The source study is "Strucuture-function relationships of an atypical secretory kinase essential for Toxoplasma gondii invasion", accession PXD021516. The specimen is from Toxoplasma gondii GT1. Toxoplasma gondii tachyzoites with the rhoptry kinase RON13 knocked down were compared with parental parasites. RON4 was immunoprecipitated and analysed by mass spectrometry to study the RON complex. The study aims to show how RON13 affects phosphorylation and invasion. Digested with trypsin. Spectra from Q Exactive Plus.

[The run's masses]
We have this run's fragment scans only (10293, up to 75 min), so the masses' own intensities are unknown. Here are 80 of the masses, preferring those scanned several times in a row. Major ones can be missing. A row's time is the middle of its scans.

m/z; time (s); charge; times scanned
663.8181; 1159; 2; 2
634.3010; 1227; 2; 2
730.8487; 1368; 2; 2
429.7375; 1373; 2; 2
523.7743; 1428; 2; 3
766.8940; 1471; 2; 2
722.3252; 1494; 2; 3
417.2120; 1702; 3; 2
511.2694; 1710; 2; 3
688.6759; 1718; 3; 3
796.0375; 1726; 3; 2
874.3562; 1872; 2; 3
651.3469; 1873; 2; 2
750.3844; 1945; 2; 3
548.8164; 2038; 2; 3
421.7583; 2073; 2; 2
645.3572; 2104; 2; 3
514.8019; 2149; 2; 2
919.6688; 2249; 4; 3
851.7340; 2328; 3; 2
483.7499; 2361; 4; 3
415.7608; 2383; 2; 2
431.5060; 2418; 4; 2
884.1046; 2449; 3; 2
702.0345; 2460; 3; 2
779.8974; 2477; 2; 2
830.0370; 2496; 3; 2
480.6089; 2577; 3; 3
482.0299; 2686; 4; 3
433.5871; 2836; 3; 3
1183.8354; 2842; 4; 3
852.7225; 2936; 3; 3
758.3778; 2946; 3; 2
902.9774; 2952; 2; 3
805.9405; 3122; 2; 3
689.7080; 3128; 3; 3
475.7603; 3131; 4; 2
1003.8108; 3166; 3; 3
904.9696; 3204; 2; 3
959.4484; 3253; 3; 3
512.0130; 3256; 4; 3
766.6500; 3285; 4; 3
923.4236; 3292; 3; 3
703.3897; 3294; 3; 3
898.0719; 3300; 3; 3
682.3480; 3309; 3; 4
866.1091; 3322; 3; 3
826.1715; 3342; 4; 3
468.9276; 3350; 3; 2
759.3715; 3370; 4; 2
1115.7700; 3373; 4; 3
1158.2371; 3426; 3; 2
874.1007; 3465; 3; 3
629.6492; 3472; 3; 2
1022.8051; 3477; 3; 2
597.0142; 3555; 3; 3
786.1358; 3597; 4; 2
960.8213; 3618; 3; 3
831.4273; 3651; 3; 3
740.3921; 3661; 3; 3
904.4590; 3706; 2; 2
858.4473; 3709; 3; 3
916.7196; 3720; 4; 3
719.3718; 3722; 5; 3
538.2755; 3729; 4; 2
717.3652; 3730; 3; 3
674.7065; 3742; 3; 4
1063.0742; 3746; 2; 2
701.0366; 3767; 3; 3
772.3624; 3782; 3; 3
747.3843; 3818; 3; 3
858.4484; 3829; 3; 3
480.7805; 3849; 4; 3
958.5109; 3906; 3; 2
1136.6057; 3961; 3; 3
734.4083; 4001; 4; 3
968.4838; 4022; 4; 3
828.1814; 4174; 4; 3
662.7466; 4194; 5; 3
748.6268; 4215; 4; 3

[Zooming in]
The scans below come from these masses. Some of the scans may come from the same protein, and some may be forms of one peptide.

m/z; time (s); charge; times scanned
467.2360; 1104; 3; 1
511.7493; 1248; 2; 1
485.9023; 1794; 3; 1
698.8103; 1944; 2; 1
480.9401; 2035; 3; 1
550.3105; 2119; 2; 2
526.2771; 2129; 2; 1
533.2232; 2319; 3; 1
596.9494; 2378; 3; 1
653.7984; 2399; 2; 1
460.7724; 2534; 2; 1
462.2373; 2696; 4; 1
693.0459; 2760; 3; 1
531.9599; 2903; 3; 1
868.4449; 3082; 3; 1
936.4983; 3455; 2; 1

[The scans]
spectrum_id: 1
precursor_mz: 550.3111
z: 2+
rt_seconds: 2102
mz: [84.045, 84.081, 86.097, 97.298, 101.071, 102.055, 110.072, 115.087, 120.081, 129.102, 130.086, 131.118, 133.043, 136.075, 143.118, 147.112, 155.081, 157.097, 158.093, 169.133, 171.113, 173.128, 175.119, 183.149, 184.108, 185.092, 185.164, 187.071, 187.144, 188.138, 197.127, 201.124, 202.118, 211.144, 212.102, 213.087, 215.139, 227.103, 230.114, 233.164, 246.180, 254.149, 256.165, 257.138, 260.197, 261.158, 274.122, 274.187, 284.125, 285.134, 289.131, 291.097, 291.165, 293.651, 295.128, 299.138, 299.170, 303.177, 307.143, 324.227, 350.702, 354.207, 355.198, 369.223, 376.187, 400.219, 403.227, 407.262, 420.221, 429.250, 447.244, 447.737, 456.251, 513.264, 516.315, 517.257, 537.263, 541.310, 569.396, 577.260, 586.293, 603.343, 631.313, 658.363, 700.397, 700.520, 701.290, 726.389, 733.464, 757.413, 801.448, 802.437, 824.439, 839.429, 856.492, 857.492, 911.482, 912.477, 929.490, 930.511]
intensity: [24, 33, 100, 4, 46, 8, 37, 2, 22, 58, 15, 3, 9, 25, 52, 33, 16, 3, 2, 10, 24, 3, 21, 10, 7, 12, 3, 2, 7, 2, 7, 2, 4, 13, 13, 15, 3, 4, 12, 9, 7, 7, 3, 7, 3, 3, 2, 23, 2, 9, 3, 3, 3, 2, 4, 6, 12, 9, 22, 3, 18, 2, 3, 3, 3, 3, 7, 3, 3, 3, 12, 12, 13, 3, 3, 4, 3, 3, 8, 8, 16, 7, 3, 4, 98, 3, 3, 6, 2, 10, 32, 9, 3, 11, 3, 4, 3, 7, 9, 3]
Assigned peaks: 175.119 is y1 +R | 274.187 is y2 +V | 403.227 is y3 +E | 516.315 is y4 +L | 603.343 is y5 +S | 700.397 is y6 +P | 350.702 is y6^2+ | 801.448 is y7 +T | 929.490 is y8 +Q | 171.113 is b2 +GL | 299.170 is b3 +Q | 400.219 is b4 +T | 158.093 is y1-NH3 | 911.482 is y8-H2O | 912.477 is y8-NH3 | 456.251 is y8-H2O^2+ | 143.118 is a2 | 541.310 is precursor-H2O^2+ | 84.045 is imm. E-H2O | 86.097 is imm. L/I | 101.071 is imm. Q | 102.055 is imm. E
Possible sequences:
1. GLQTPSLEVR, 99%
Protein: Coatomer subunit beta (Q9U4N3)

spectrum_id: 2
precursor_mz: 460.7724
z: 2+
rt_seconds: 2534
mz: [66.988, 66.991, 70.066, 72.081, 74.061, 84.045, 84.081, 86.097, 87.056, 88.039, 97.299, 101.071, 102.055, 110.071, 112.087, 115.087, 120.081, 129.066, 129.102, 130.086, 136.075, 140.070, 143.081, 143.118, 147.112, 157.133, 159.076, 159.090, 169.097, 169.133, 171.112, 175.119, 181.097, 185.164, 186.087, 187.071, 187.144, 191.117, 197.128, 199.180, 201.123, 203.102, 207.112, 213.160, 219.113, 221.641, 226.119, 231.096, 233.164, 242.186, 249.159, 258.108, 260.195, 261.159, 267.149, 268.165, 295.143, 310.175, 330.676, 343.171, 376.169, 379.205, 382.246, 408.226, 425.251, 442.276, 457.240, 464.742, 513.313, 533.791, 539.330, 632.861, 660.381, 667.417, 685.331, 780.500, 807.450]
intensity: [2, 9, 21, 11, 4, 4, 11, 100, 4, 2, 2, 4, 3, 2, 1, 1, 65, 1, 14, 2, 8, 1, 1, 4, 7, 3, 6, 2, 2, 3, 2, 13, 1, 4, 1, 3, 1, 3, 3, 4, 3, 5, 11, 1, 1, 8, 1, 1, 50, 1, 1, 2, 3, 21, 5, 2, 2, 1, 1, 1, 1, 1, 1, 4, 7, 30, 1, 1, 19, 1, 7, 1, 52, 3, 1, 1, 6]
Assigned peaks: 175.119 is y1 +R | 442.276 is y4 +PVA | 221.641 is y4^2+ | 513.313 is y5 +A | 660.381 is y6 +F | 807.450 is y7 +F | 261.159 is b2 +LF | 408.226 is b3 +F | 425.251 is y4-NH3 | 233.164 is a2 | 143.118 is int VA-CO | 169.097 is int AP | 169.133 is int PV-CO | 171.112 is int VA | 191.117 is int FA-CO | 197.128 is int PV | 219.113 is int FA | 267.149 is int FF-CO | 268.165 is int APV | 295.143 is int FF | 70.066 is imm. P | 72.081 is imm. V | 86.097 is imm. L/I | 112.087 is imm. R-NH3 | 120.081 is imm. F
Possible sequences:
1. LFFAPVAR, 99%
Protein: Oxidoreductase, short chain dehydrogenase/reductase family protein (TGGT1_309265, S7USU2)

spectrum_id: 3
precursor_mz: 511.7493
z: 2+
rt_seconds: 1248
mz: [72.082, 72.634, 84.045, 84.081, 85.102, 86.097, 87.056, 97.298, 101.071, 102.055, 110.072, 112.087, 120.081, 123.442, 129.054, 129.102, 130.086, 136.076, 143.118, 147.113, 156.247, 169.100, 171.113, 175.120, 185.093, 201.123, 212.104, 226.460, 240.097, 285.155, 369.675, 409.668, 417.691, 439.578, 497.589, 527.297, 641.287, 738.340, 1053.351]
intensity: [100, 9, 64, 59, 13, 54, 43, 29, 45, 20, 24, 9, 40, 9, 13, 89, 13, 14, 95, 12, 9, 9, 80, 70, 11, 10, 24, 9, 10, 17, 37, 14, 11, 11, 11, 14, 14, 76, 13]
Assigned peaks: 175.120 is y1 +R | 641.287 is y5 | 738.340 is y6 +P | 369.675 is y6^2+ | 171.113 is b2 +AV | 285.155 is b3 +N | 417.691 is y7-H2O^2+ | 143.118 is a2 | 185.093 is int PS | 212.104 is int NP | 72.082 is imm. V | 87.056 is imm. N | 112.087 is imm. R-NH3 | 136.076 is imm. Y
Possible sequences:
1. AVNPSDTYR, 95%
Protein: WW domain binding protein 11 (TGGT1_270710, A0A125YK35)

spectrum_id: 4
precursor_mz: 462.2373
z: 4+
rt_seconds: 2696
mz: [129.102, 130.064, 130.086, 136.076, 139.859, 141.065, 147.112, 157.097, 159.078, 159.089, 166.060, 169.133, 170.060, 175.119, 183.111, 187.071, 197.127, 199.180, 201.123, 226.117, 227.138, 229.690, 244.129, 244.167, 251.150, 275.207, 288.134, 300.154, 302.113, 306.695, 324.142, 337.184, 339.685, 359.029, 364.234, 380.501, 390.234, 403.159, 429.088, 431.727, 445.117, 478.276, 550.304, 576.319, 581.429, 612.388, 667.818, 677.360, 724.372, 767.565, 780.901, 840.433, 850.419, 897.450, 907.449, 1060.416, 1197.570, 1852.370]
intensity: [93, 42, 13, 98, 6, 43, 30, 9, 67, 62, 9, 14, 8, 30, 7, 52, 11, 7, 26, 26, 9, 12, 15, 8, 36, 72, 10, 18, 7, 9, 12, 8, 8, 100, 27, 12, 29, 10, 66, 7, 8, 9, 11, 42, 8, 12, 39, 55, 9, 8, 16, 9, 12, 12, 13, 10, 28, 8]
Assigned peaks: 147.112 is y1 +K | 275.207 is y2 +K | 390.234 is y3 +D | 576.319 is y4 +W | 677.360 is y5 +T | 840.433 is y6 +Y | 897.450 is y7 +G | 1197.570 is y9 +WN | 667.818 is y10^2+ +H | 724.372 is y11^2+ +L | 780.901 is y12^2+ +L | 157.097 is b2 +VG | 850.419 is b14^2+ | 130.086 is y1-NH3 | 129.102 is a2 | 159.078 is int GE-CO | 187.071 is int GE | 244.129 is int DK | 251.150 is int LH | 288.134 is int TW | 300.154 is int GEL | 302.113 is int WD | 364.234 is int LLH | 403.159 is int TWD | 136.076 is imm. Y | 159.089 is imm. W
Possible sequences:
1. VGELLHWNGYTWDKK, 99%
Protein: Uncharacterized protein (TGGT1_232130, S7WBP6)

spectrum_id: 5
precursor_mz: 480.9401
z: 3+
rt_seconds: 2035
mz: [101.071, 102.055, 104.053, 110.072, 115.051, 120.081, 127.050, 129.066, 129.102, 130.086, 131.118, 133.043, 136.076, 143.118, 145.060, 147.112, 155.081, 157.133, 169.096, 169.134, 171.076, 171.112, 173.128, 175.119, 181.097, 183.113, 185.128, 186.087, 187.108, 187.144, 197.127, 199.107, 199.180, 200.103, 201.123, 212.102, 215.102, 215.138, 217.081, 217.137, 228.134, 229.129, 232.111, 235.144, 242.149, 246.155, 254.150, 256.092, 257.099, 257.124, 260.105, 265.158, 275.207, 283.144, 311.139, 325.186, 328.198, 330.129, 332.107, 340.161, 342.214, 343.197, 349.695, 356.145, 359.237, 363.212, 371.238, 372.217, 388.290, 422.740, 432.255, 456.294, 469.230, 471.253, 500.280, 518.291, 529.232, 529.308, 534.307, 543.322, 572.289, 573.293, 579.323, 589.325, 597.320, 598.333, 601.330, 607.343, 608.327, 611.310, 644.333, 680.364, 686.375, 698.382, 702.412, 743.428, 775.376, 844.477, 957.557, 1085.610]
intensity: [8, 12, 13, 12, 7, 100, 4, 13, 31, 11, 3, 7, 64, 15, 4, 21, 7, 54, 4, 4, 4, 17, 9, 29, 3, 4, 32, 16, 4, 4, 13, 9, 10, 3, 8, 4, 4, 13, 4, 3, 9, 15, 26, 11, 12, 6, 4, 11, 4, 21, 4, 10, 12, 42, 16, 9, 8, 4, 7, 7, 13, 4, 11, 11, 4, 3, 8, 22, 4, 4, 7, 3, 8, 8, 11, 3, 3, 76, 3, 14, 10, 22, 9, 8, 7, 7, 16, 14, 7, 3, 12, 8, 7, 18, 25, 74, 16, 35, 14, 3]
Assigned peaks: 147.112 is y1 +K | 275.207 is y2 +K | 388.290 is y3 +L | 743.428 is y6 +PEE | 372.217 is y6^2+ | 844.477 is y7 +T | 422.740 is y7^2+ | 957.557 is y8 +L | 1085.610 is y10 +GA | 543.322 is y10^2+ | 607.343 is y12^2+ +GA | 115.051 is b2 +GG | 228.134 is b3 +L | 698.382 is b9 | 129.102 is y1-H2O | 130.086 is y1-NH3 | 363.212 is y6-H2O^2+ | 534.307 is y10-H2O^2+ | 598.333 is y12-H2O^2+ | 579.323 is b8-H2O | 680.364 is b9-H2O | 186.087 is int GAG | 200.103 is int AGA | 242.149 is int LGA | 257.124 is int GAGA | 343.197 is int GALT | 356.145 is int PEE | 469.230 is int PEEL | 597.320 is int PEELK | 102.055 is imm. E
Possible sequences:
1. GGLGAGALTPEELKK, 99%
Protein: Chitinase-like protein CLP1 (TGGT1_293770, A0A125YKR7)

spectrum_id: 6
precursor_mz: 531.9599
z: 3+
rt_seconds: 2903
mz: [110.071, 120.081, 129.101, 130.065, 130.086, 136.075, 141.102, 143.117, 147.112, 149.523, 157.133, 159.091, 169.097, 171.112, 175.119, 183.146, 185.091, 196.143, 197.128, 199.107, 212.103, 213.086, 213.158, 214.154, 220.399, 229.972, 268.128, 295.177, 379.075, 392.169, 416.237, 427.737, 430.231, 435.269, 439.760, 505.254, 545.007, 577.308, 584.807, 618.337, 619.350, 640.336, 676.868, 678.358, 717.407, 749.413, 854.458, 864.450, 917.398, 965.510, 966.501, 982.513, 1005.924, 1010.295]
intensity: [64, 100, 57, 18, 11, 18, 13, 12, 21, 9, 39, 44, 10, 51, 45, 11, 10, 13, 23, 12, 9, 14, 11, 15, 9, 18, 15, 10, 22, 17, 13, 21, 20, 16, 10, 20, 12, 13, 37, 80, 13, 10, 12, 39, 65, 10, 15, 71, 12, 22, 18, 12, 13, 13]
Assigned peaks: 175.119 is y1 +R | 392.169 is y3 +GC[+57.0215] | 505.254 is y4 +I | 618.337 is y5 +L | 717.407 is y6 +V | 854.458 is y7 +H | 427.737 is y7^2+ | 982.513 is y9 +GA | 584.807 is y10^2+ +W | 676.868 is y12^2+ +AL | 965.510 is y9-NH3 | 295.177 is b3-H2O | 430.231 is b8-H2O^2+ | 214.154 is a2 | 110.071 is imm. H | 159.091 is imm. W
Possible sequences:
1. QLALWGAHVLIGC[+57.0215]R, 99%
Protein: Oxidoreductase, short chain dehydrogenase/reductase family protein (TGGT1_309265, S7USU2)

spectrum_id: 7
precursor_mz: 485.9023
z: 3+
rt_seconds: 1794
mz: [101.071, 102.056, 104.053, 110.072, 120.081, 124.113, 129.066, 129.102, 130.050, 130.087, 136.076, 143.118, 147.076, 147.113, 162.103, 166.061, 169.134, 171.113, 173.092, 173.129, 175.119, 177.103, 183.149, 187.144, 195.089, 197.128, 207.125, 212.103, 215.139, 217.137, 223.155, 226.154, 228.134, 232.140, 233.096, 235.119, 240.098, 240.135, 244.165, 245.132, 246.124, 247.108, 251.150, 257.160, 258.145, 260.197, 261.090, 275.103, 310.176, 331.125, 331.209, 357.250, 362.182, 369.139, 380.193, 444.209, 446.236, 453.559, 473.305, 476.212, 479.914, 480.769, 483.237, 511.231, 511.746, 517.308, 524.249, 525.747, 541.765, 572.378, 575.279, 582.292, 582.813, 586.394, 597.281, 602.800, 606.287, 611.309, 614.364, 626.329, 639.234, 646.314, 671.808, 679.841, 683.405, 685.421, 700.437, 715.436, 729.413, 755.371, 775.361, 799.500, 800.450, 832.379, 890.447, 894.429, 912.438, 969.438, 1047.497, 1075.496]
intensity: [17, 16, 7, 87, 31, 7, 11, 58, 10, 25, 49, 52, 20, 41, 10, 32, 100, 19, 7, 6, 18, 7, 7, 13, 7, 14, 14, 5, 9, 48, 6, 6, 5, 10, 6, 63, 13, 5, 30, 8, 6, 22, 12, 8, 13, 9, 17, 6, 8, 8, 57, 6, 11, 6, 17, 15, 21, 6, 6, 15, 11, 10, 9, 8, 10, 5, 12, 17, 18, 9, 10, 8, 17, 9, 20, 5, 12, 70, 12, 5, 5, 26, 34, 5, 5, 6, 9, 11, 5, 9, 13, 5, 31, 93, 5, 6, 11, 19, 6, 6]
Assigned peaks: 175.119 is y1 +R | 232.140 is y2 +G | 331.209 is y3 +V | 446.236 is y4 +D | 575.279 is y5 +E | 646.314 is y6 +A | 775.361 is y7 +E | 832.379 is y8 +G | 969.438 is y9 +H | 541.765 is y10^2+ +L | 606.287 is y11^2+ +E | 671.808 is y12^2+ +M | 245.132 is b2 +LM | 476.212 is y9-H2O^2+ | 597.281 is y11-H2O^2+ | 217.137 is a2 | 362.182 is int ELH-H2O | 380.193 is int ELH | 511.231 is int MELH | 102.056 is imm. E | 104.053 is imm. M | 110.072 is imm. H
Possible sequences:
1. LMELHGEAEDVGR, 99%
Protein: Small ribosomal subunit protein eS1 (TGGT1_232710, A0A125YZM8)

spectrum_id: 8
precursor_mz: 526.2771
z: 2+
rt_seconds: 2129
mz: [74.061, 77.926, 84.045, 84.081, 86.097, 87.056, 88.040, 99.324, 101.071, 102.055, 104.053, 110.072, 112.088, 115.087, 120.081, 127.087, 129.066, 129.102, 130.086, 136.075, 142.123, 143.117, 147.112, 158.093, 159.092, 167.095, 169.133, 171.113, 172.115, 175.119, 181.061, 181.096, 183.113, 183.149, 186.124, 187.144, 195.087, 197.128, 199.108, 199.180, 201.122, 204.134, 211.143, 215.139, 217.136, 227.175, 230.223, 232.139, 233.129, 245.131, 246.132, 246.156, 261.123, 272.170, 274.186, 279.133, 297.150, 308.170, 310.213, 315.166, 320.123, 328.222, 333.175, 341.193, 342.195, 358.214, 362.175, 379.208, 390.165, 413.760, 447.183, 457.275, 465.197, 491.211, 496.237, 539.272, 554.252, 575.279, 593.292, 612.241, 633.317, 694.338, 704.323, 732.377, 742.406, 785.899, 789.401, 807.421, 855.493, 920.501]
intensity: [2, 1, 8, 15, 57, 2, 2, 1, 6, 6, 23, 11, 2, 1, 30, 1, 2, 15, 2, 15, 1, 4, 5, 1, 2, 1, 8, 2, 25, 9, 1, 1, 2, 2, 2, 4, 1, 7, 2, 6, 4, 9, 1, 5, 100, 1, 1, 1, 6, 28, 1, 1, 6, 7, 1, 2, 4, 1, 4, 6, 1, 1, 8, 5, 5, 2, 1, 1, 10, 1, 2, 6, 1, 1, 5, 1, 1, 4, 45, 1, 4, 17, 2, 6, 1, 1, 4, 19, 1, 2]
Assigned peaks: 147.112 is y1 +K | 204.134 is y2 +G | 333.175 is y3 +E | 496.237 is y4 +Y | 593.292 is y5 +P | 297.150 is y5^2+ | 694.338 is y6 +T | 807.421 is y7 +L | 920.501 is y8 +I | 245.131 is b2 +MI | 358.214 is b3 +L | 129.102 is y1-H2O | 130.086 is y1-NH3 | 186.124 is y2-H2O | 315.166 is y3-H2O | 575.279 is y5-H2O | 789.401 is y7-H2O | 217.136 is a2 | 171.113 is int TP-CO | 181.096 is int TP-H2O | 187.144 is int LT-CO | 197.128 is int LT-H2O | 199.108 is int TP | 199.180 is int IL-CO | 215.139 is int LT | 227.175 is int IL | 233.129 is int PY-CO | 261.123 is int PY | 310.213 is int ILT-H2O | 328.222 is int ILT | 390.165 is int PYE | 447.183 is int PYEG | 491.211 is int TPYE | 74.061 is imm. T | 84.045 is imm. E-H2O | 84.081 is imm. K-NH3 | 86.097 is imm. L/I | 102.055 is imm. E | 104.053 is imm. M | 136.075 is imm. Y
Possible sequences:
1. MILTPYEGK, 99%
Protein: Uncharacterized protein (TGGT1_263810, S7WDP7)

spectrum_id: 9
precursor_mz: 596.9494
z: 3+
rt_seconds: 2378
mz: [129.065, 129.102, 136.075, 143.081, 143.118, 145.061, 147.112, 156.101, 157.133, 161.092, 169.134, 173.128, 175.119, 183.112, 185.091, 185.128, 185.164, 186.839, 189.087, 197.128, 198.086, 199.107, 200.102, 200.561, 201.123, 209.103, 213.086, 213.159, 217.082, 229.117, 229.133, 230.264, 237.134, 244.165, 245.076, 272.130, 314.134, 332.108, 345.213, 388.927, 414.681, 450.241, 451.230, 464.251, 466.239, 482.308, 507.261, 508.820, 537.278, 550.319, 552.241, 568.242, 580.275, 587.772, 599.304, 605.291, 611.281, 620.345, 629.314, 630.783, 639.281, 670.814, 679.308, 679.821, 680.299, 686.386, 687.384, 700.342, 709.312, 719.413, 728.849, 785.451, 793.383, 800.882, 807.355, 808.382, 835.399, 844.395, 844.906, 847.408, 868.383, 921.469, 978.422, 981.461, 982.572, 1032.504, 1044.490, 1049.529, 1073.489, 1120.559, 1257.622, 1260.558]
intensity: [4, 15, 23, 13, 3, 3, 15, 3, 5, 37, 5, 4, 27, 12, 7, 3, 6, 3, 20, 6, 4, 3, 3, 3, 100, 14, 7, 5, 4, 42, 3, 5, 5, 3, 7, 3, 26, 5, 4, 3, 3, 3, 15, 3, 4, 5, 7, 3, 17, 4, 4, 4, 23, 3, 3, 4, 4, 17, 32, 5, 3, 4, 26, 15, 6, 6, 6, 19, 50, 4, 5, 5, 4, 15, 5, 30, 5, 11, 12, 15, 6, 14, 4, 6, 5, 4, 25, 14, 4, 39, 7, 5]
Assigned peaks: 175.119 is y1 +R | 451.230 is y3 +FE | 580.275 is y4 +E | 709.312 is y5 +E | 808.382 is y6 +V | 921.469 is y7 +L | 1049.529 is y8 +Q | 1120.559 is y9 +A | 1257.622 is y10 +H | 629.314 is y10^2+ | 800.882 is y13^2+ +DEV | 844.395 is y14^2+ +S | 189.087 is b2 +TS | 868.383 is b8 | 981.461 is b9 +L | 605.291 is b11^2+ +VE | 1032.504 is y8-NH3 | 835.399 is y14-H2O^2+ | 161.092 is a2 | 332.108 is int SDE
Possible sequences:
1. TSDEVHAQLVEEFER, 99%
Protein: a variant or close relative of Coatomer subunit beta (Q9U4N3)

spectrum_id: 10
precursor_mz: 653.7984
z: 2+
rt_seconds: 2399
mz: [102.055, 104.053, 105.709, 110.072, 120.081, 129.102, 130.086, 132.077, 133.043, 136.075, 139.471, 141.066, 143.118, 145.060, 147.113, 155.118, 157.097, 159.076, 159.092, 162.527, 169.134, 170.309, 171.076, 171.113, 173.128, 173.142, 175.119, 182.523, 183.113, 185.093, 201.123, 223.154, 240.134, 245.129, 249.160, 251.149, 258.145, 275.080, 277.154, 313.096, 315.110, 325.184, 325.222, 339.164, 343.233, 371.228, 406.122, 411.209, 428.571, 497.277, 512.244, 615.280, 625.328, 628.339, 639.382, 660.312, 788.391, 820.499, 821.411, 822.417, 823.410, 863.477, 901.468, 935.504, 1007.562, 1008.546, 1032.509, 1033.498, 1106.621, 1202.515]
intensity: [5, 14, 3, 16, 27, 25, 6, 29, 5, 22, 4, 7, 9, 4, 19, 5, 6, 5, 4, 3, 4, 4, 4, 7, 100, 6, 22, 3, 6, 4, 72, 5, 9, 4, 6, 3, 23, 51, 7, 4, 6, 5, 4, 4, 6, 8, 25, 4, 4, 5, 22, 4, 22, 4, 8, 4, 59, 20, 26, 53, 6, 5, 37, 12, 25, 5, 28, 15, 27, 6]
Assigned peaks: 175.119 is y1 +R | 512.244 is y4 +YSS | 625.328 is y5 +I | 788.391 is y6 +Y | 901.468 is y7 +L | 1032.509 is y8 +M | 275.080 is b2 +NC[+57.0215] | 406.122 is b3 +M | 245.129 is y2-NH3 | 104.053 is imm. M | 133.043 is imm. C(cam) | 136.075 is imm. Y
Possible sequences:
1. NC[+57.0215]MLYIYSSR, 99%
Protein: Coatomer subunit beta (Q9U4N3)

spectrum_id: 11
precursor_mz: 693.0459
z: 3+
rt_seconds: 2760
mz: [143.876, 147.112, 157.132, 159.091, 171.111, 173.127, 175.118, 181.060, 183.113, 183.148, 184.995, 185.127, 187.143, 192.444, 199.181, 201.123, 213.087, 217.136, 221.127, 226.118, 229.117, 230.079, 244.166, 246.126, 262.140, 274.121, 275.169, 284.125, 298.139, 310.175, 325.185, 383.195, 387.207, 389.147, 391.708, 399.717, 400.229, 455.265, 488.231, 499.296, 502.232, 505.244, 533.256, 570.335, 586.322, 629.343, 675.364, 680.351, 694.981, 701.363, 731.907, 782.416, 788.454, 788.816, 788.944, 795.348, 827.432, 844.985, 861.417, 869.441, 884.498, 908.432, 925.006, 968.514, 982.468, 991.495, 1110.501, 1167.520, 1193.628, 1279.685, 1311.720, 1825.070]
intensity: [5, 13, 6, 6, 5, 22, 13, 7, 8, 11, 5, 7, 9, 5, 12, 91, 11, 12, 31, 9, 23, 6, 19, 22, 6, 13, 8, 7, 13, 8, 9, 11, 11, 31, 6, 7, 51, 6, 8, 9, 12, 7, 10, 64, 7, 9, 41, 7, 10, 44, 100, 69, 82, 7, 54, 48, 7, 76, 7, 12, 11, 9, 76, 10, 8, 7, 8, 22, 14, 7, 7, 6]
Assigned peaks: 175.118 is y1 +R | 400.229 is y4 +PAG | 499.296 is y5 +V | 570.335 is y6 +A | 782.416 is y8 +PD | 391.708 is y8^2+ | 869.441 is y9 +S | 968.514 is y10 +V | 1193.628 is y12 +PQ | 675.364 is y13^2+ +R | 731.907 is y14^2+ +L | 788.454 is y15^2+ +L | 844.985 is y16^2+ +L | 925.006 is y17^2+ +C[+57.0215] | 229.117 is b2 +DI | 389.147 is b3 +C[+57.0215] | 502.232 is b4 +L | 884.498 is b7 +LLR | 383.195 is y8-NH3^2+ | 201.123 is a2 | 171.111 is int AV | 213.087 is int PD | 226.118 is int PQ | 246.126 is int IC[+57.0215]-CO | 274.121 is int IC[+57.0215] | 284.125 is int PDA | 325.185 is int PQV | 387.207 is int IC[+57.0215]L
Possible sequences:
1. DIC[+57.0215]LLLRPQVSPDAVPAGR, 99%
Protein: Oxidoreductase, short chain dehydrogenase/reductase family protein (TGGT1_309265, S7USU2)

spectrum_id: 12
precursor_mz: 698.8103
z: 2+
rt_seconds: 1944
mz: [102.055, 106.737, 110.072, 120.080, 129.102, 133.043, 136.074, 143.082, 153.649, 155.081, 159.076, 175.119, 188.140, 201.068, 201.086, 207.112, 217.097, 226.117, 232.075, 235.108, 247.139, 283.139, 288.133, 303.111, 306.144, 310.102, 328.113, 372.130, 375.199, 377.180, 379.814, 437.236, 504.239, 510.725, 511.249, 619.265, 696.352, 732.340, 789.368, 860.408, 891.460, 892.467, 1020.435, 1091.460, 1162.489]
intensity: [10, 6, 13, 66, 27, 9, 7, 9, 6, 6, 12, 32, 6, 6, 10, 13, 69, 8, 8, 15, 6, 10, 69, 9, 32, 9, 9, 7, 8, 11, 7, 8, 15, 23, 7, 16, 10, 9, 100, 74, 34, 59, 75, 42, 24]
Assigned peaks: 175.119 is y1 +R | 375.199 is y3 +AE | 504.239 is y4 +E | 619.265 is y5 +D | 732.340 is y6 +L | 789.368 is y7 +G | 860.408 is y8 +A | 1020.435 is y9 +C[+57.0215] | 510.725 is y9^2+ | 1091.460 is y10 +A | 235.108 is b2 +FS | 306.144 is b3 +A | 377.180 is b4 +A | 217.097 is b2-H2O | 288.133 is b3-H2O | 207.112 is a2 | 143.082 is int AA | 159.076 is int SA | 201.086 is int EA | 232.075 is int AC[+57.0215] | 303.111 is int AAC[+57.0215] | 102.055 is imm. E | 120.080 is imm. F | 133.043 is imm. C(cam)
Possible sequences:
1. FSAAC[+57.0215]AGLDEAER, 99%
Protein: Coatomer subunit beta (Q9U4N3)

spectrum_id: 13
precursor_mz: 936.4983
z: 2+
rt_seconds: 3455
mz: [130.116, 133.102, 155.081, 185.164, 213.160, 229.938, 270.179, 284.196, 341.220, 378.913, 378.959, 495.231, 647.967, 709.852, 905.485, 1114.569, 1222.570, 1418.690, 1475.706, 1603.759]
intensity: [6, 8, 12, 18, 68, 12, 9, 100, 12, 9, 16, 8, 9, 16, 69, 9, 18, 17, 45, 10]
Assigned peaks: 905.485 is y7 | 1222.570 is y10 +SDD | 1418.690 is y12 +PV | 709.852 is y12^2+ | 1475.706 is y13 +G | 213.160 is b2 +VL | 284.196 is b3 +A | 185.164 is a2 | 155.081 is int GP
Possible sequences:
1. VLALGPVSDDPFTWNLK, 90%
Protein: Coatomer subunit beta (Q9U4N3)

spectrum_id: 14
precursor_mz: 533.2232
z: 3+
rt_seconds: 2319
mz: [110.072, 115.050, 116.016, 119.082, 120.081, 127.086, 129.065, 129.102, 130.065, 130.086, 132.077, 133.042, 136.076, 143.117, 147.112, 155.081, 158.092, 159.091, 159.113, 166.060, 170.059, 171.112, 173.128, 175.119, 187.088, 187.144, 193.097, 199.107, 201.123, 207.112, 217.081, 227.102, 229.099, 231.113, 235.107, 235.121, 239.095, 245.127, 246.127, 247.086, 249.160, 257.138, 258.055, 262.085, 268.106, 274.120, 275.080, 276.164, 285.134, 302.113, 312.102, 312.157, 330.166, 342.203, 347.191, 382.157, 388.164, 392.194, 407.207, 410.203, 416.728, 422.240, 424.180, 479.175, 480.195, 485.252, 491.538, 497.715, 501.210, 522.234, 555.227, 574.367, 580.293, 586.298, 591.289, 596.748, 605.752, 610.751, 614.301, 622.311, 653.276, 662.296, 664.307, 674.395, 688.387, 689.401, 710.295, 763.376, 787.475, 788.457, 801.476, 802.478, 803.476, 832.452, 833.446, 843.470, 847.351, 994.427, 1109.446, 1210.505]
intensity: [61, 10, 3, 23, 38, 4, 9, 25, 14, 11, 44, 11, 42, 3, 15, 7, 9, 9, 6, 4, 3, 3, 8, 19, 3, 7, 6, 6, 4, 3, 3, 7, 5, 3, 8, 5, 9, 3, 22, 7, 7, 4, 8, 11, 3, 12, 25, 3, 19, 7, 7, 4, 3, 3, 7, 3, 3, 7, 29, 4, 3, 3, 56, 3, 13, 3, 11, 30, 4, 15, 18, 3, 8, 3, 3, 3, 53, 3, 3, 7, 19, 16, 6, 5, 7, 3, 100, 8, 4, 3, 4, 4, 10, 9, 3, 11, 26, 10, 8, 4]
Assigned peaks: 175.119 is y1 +R | 276.164 is y2 +T | 407.207 is y3 +M | 522.234 is y4 +D | 653.276 is y5 +M | 710.295 is y6 +G | 847.351 is y7 +H | 424.180 is y7^2+ | 994.427 is y8 +F | 497.715 is y8^2+ | 1109.446 is y9 +D | 555.227 is y9^2+ | 1210.505 is y10 +T | 605.752 is y10^2+ | 662.296 is y11^2+ +L | 275.080 is b2 +NC[+57.0215] | 388.164 is b3 +L | 158.092 is y1-NH3 | 596.748 is y10-H2O^2+ | 258.055 is b2-NH3 | 247.086 is a2 | 217.081 is int TD | 246.127 is int C[+57.0215]L-CO | 257.138 is int FH-CO | 274.120 is int C[+57.0215]L | 285.134 is int FH | 312.157 is int LTD-H2O | 330.166 is int LTD | 501.210 is int TDFH | 110.072 is imm. H | 120.081 is imm. F | 133.042 is imm. C(cam)
Possible sequences:
1. NC[+57.0215]LTDFHGMDMTR, 99%
Protein: Small ribosomal subunit protein eS1 (TGGT1_232710, A0A125YZM8)

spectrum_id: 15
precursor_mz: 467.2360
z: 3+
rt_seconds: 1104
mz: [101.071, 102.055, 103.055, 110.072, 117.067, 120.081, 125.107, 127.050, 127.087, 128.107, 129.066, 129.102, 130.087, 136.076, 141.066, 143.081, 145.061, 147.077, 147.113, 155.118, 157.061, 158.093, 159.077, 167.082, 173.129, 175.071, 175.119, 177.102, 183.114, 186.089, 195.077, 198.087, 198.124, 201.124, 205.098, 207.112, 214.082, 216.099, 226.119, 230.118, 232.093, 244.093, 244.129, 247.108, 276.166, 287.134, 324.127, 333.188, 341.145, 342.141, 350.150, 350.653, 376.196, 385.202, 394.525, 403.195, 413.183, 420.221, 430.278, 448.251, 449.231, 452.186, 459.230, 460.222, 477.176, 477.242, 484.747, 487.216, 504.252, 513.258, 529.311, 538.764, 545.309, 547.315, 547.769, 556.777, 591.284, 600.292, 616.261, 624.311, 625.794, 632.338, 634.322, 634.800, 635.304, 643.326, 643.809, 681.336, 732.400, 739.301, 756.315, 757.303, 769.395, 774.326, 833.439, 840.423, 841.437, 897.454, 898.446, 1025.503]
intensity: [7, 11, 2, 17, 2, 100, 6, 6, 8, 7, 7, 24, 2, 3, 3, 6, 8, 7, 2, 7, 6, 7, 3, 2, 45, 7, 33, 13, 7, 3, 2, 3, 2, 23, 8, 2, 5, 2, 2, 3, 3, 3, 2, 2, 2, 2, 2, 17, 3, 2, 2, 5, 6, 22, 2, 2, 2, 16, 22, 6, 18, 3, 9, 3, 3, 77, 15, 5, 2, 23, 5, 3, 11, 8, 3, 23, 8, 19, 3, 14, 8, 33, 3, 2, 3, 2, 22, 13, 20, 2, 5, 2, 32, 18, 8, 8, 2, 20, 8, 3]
Assigned peaks: 175.119 is y1 +R | 430.278 is y4 +AAI | 545.309 is y5 +D | 632.338 is y6 +S | 769.395 is y7 +H | 385.202 is y7^2+ | 840.423 is y8 +A | 897.454 is y9 +G | 449.231 is y9^2+ | 484.747 is y10^2+ +A | 1025.503 is y11 +G | 513.258 is y11^2+ | 556.777 is y12^2+ +S | 600.292 is y13^2+ +S | 643.809 is y14^2+ +S | 201.124 is b2 +LS | 158.093 is y1-NH3 | 376.196 is y7-H2O^2+ | 504.252 is y11-H2O^2+ | 547.769 is y12-H2O^2+ | 591.284 is y13-H2O^2+ | 634.800 is y14-H2O^2+ | 183.114 is b2-H2O | 173.129 is a2 | 101.071 is int GA-CO | 117.067 is int SG-CO | 127.050 is int SG-H2O | 129.066 is int GA | 143.081 is int AA | 145.061 is int SG | 147.077 is int SS-CO | 157.061 is int SS-H2O | 175.071 is int SS | 186.089 is int GAG | 198.087 is int SGA-H2O | 214.082 is int SSG-H2O | 216.099 is int SGA | 232.093 is int SSG | 110.072 is imm. H | 635.304 is y14-H2O^2+ iso1
Possible sequences:
1. LSSSGAGAHSDAAIR, 99%
Protein: Coatomer subunit beta (Q9U4N3)

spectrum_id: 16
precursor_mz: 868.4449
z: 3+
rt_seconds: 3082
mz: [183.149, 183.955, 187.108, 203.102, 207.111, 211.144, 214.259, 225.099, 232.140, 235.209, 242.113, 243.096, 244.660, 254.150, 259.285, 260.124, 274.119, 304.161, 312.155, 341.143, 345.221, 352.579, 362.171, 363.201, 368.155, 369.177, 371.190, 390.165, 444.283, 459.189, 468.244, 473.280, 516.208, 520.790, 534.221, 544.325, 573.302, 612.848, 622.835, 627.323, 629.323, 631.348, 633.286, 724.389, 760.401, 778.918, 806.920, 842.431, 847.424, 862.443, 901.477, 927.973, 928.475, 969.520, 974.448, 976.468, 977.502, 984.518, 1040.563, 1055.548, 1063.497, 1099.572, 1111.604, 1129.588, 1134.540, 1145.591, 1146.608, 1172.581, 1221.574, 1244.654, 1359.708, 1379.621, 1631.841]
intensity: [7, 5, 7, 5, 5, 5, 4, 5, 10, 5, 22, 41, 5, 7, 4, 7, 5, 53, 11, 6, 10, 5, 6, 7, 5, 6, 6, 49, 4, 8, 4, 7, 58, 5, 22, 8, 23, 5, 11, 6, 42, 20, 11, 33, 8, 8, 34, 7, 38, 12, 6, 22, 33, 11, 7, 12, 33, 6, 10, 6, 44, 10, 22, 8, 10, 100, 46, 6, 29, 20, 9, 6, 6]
Assigned peaks: 232.140 is y2 +GR | 345.221 is y3 +L | 473.280 is y4 +Q | 544.325 is y5 +A | 631.348 is y6 +S | 760.401 is y7 +E | 847.424 is y8 +S | 976.468 is y9 +E | 1063.497 is y10 +S | 1134.540 is y11 +A | 1221.574 is y12 +S | 1379.621 is y14 +SA | 371.190 is b4 | 969.520 is b9 | 1040.563 is b10 +A | 520.790 is b10^2+ | 1111.604 is b11 +A | 612.848 is b12^2+ +L | 1172.581 is y23-H2O^2+ | 724.389 is b7-NH3 | 862.443 is precursor-H2O^3+
Possible sequences:
1. VAAEIEKEVAALSASASESESAQLGR, 99%
Protein: Oxidoreductase, short chain dehydrogenase/reductase family protein (TGGT1_309265, S7USU2)

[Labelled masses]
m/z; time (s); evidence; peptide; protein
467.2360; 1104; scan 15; LSSSGAGAHSDAAIR; Coatomer subunit beta (Q9U4N3)
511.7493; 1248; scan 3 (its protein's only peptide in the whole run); AVNPSDTYR; WW domain binding protein 11 (A0A125YK35) (rests on one peptide)
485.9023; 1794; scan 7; LMELHGEAEDVGR; Small ribosomal subunit protein eS1 (A0A125YZM8)
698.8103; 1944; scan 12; FSAAC[+57.0215]AGLDEAER; Coatomer subunit beta (Q9U4N3)
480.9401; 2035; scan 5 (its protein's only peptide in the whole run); GGLGAGALTPEELKK; Chitinase-like protein CLP1 (A0A125YKR7) (rests on one peptide)
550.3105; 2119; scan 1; GLQTPSLEVR; Coatomer subunit beta (Q9U4N3)
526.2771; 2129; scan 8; MILTPYEGK; Uncharacterized protein (S7WDP7)
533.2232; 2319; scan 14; NC[+57.0215]LTDFHGMDMTR; Small ribosomal subunit protein eS1 (A0A125YZM8)
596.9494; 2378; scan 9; TSDEVHAQLVEEFER; a variant or close relative of Coatomer subunit beta (Q9U4N3)
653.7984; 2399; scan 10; NC[+57.0215]MLYIYSSR; Coatomer subunit beta (Q9U4N3)
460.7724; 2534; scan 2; LFFAPVAR; Oxidoreductase, short chain dehydrogenase/reductase family protein (S7USU2)
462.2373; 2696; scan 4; VGELLHWNGYTWDKK; Uncharacterized protein (S7WBP6)
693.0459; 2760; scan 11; DIC[+57.0215]LLLRPQVSPDAVPAGR; Oxidoreductase, short chain dehydrogenase/reductase family protein (S7USU2)
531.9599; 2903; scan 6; QLALWGAHVLIGC[+57.0215]R; Oxidoreductase, short chain dehydrogenase/reductase family protein (S7USU2)
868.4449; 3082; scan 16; VAAEIEKEVAALSASASESESAQLGR; Oxidoreductase, short chain dehydrogenase/reductase family protein (S7USU2)
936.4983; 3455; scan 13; VLALGPVSDDPFTWNLK; Coatomer subunit beta (Q9U4N3)

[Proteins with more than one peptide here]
- Scans 1, 9, 10, 12, 13 and 15: 6 peptides of Coatomer subunit beta (Q9U4N3) or of its close relatives.
- Scans 2, 6, 11 and 16: 4 peptides of Oxidoreductase, short chain dehydrogenase/reductase family protein (TGGT1_309265, S7USU2). These scans cover residues 383-390, 449-467, 530-543 and 551-576 of its 928 residues.
- Scans 7 and 14: 2 peptides of Small ribosomal subunit protein eS1 (TGGT1_232710, A0A125YZM8). These scans cover residues 95-107 and 228-240 of its 259 residues.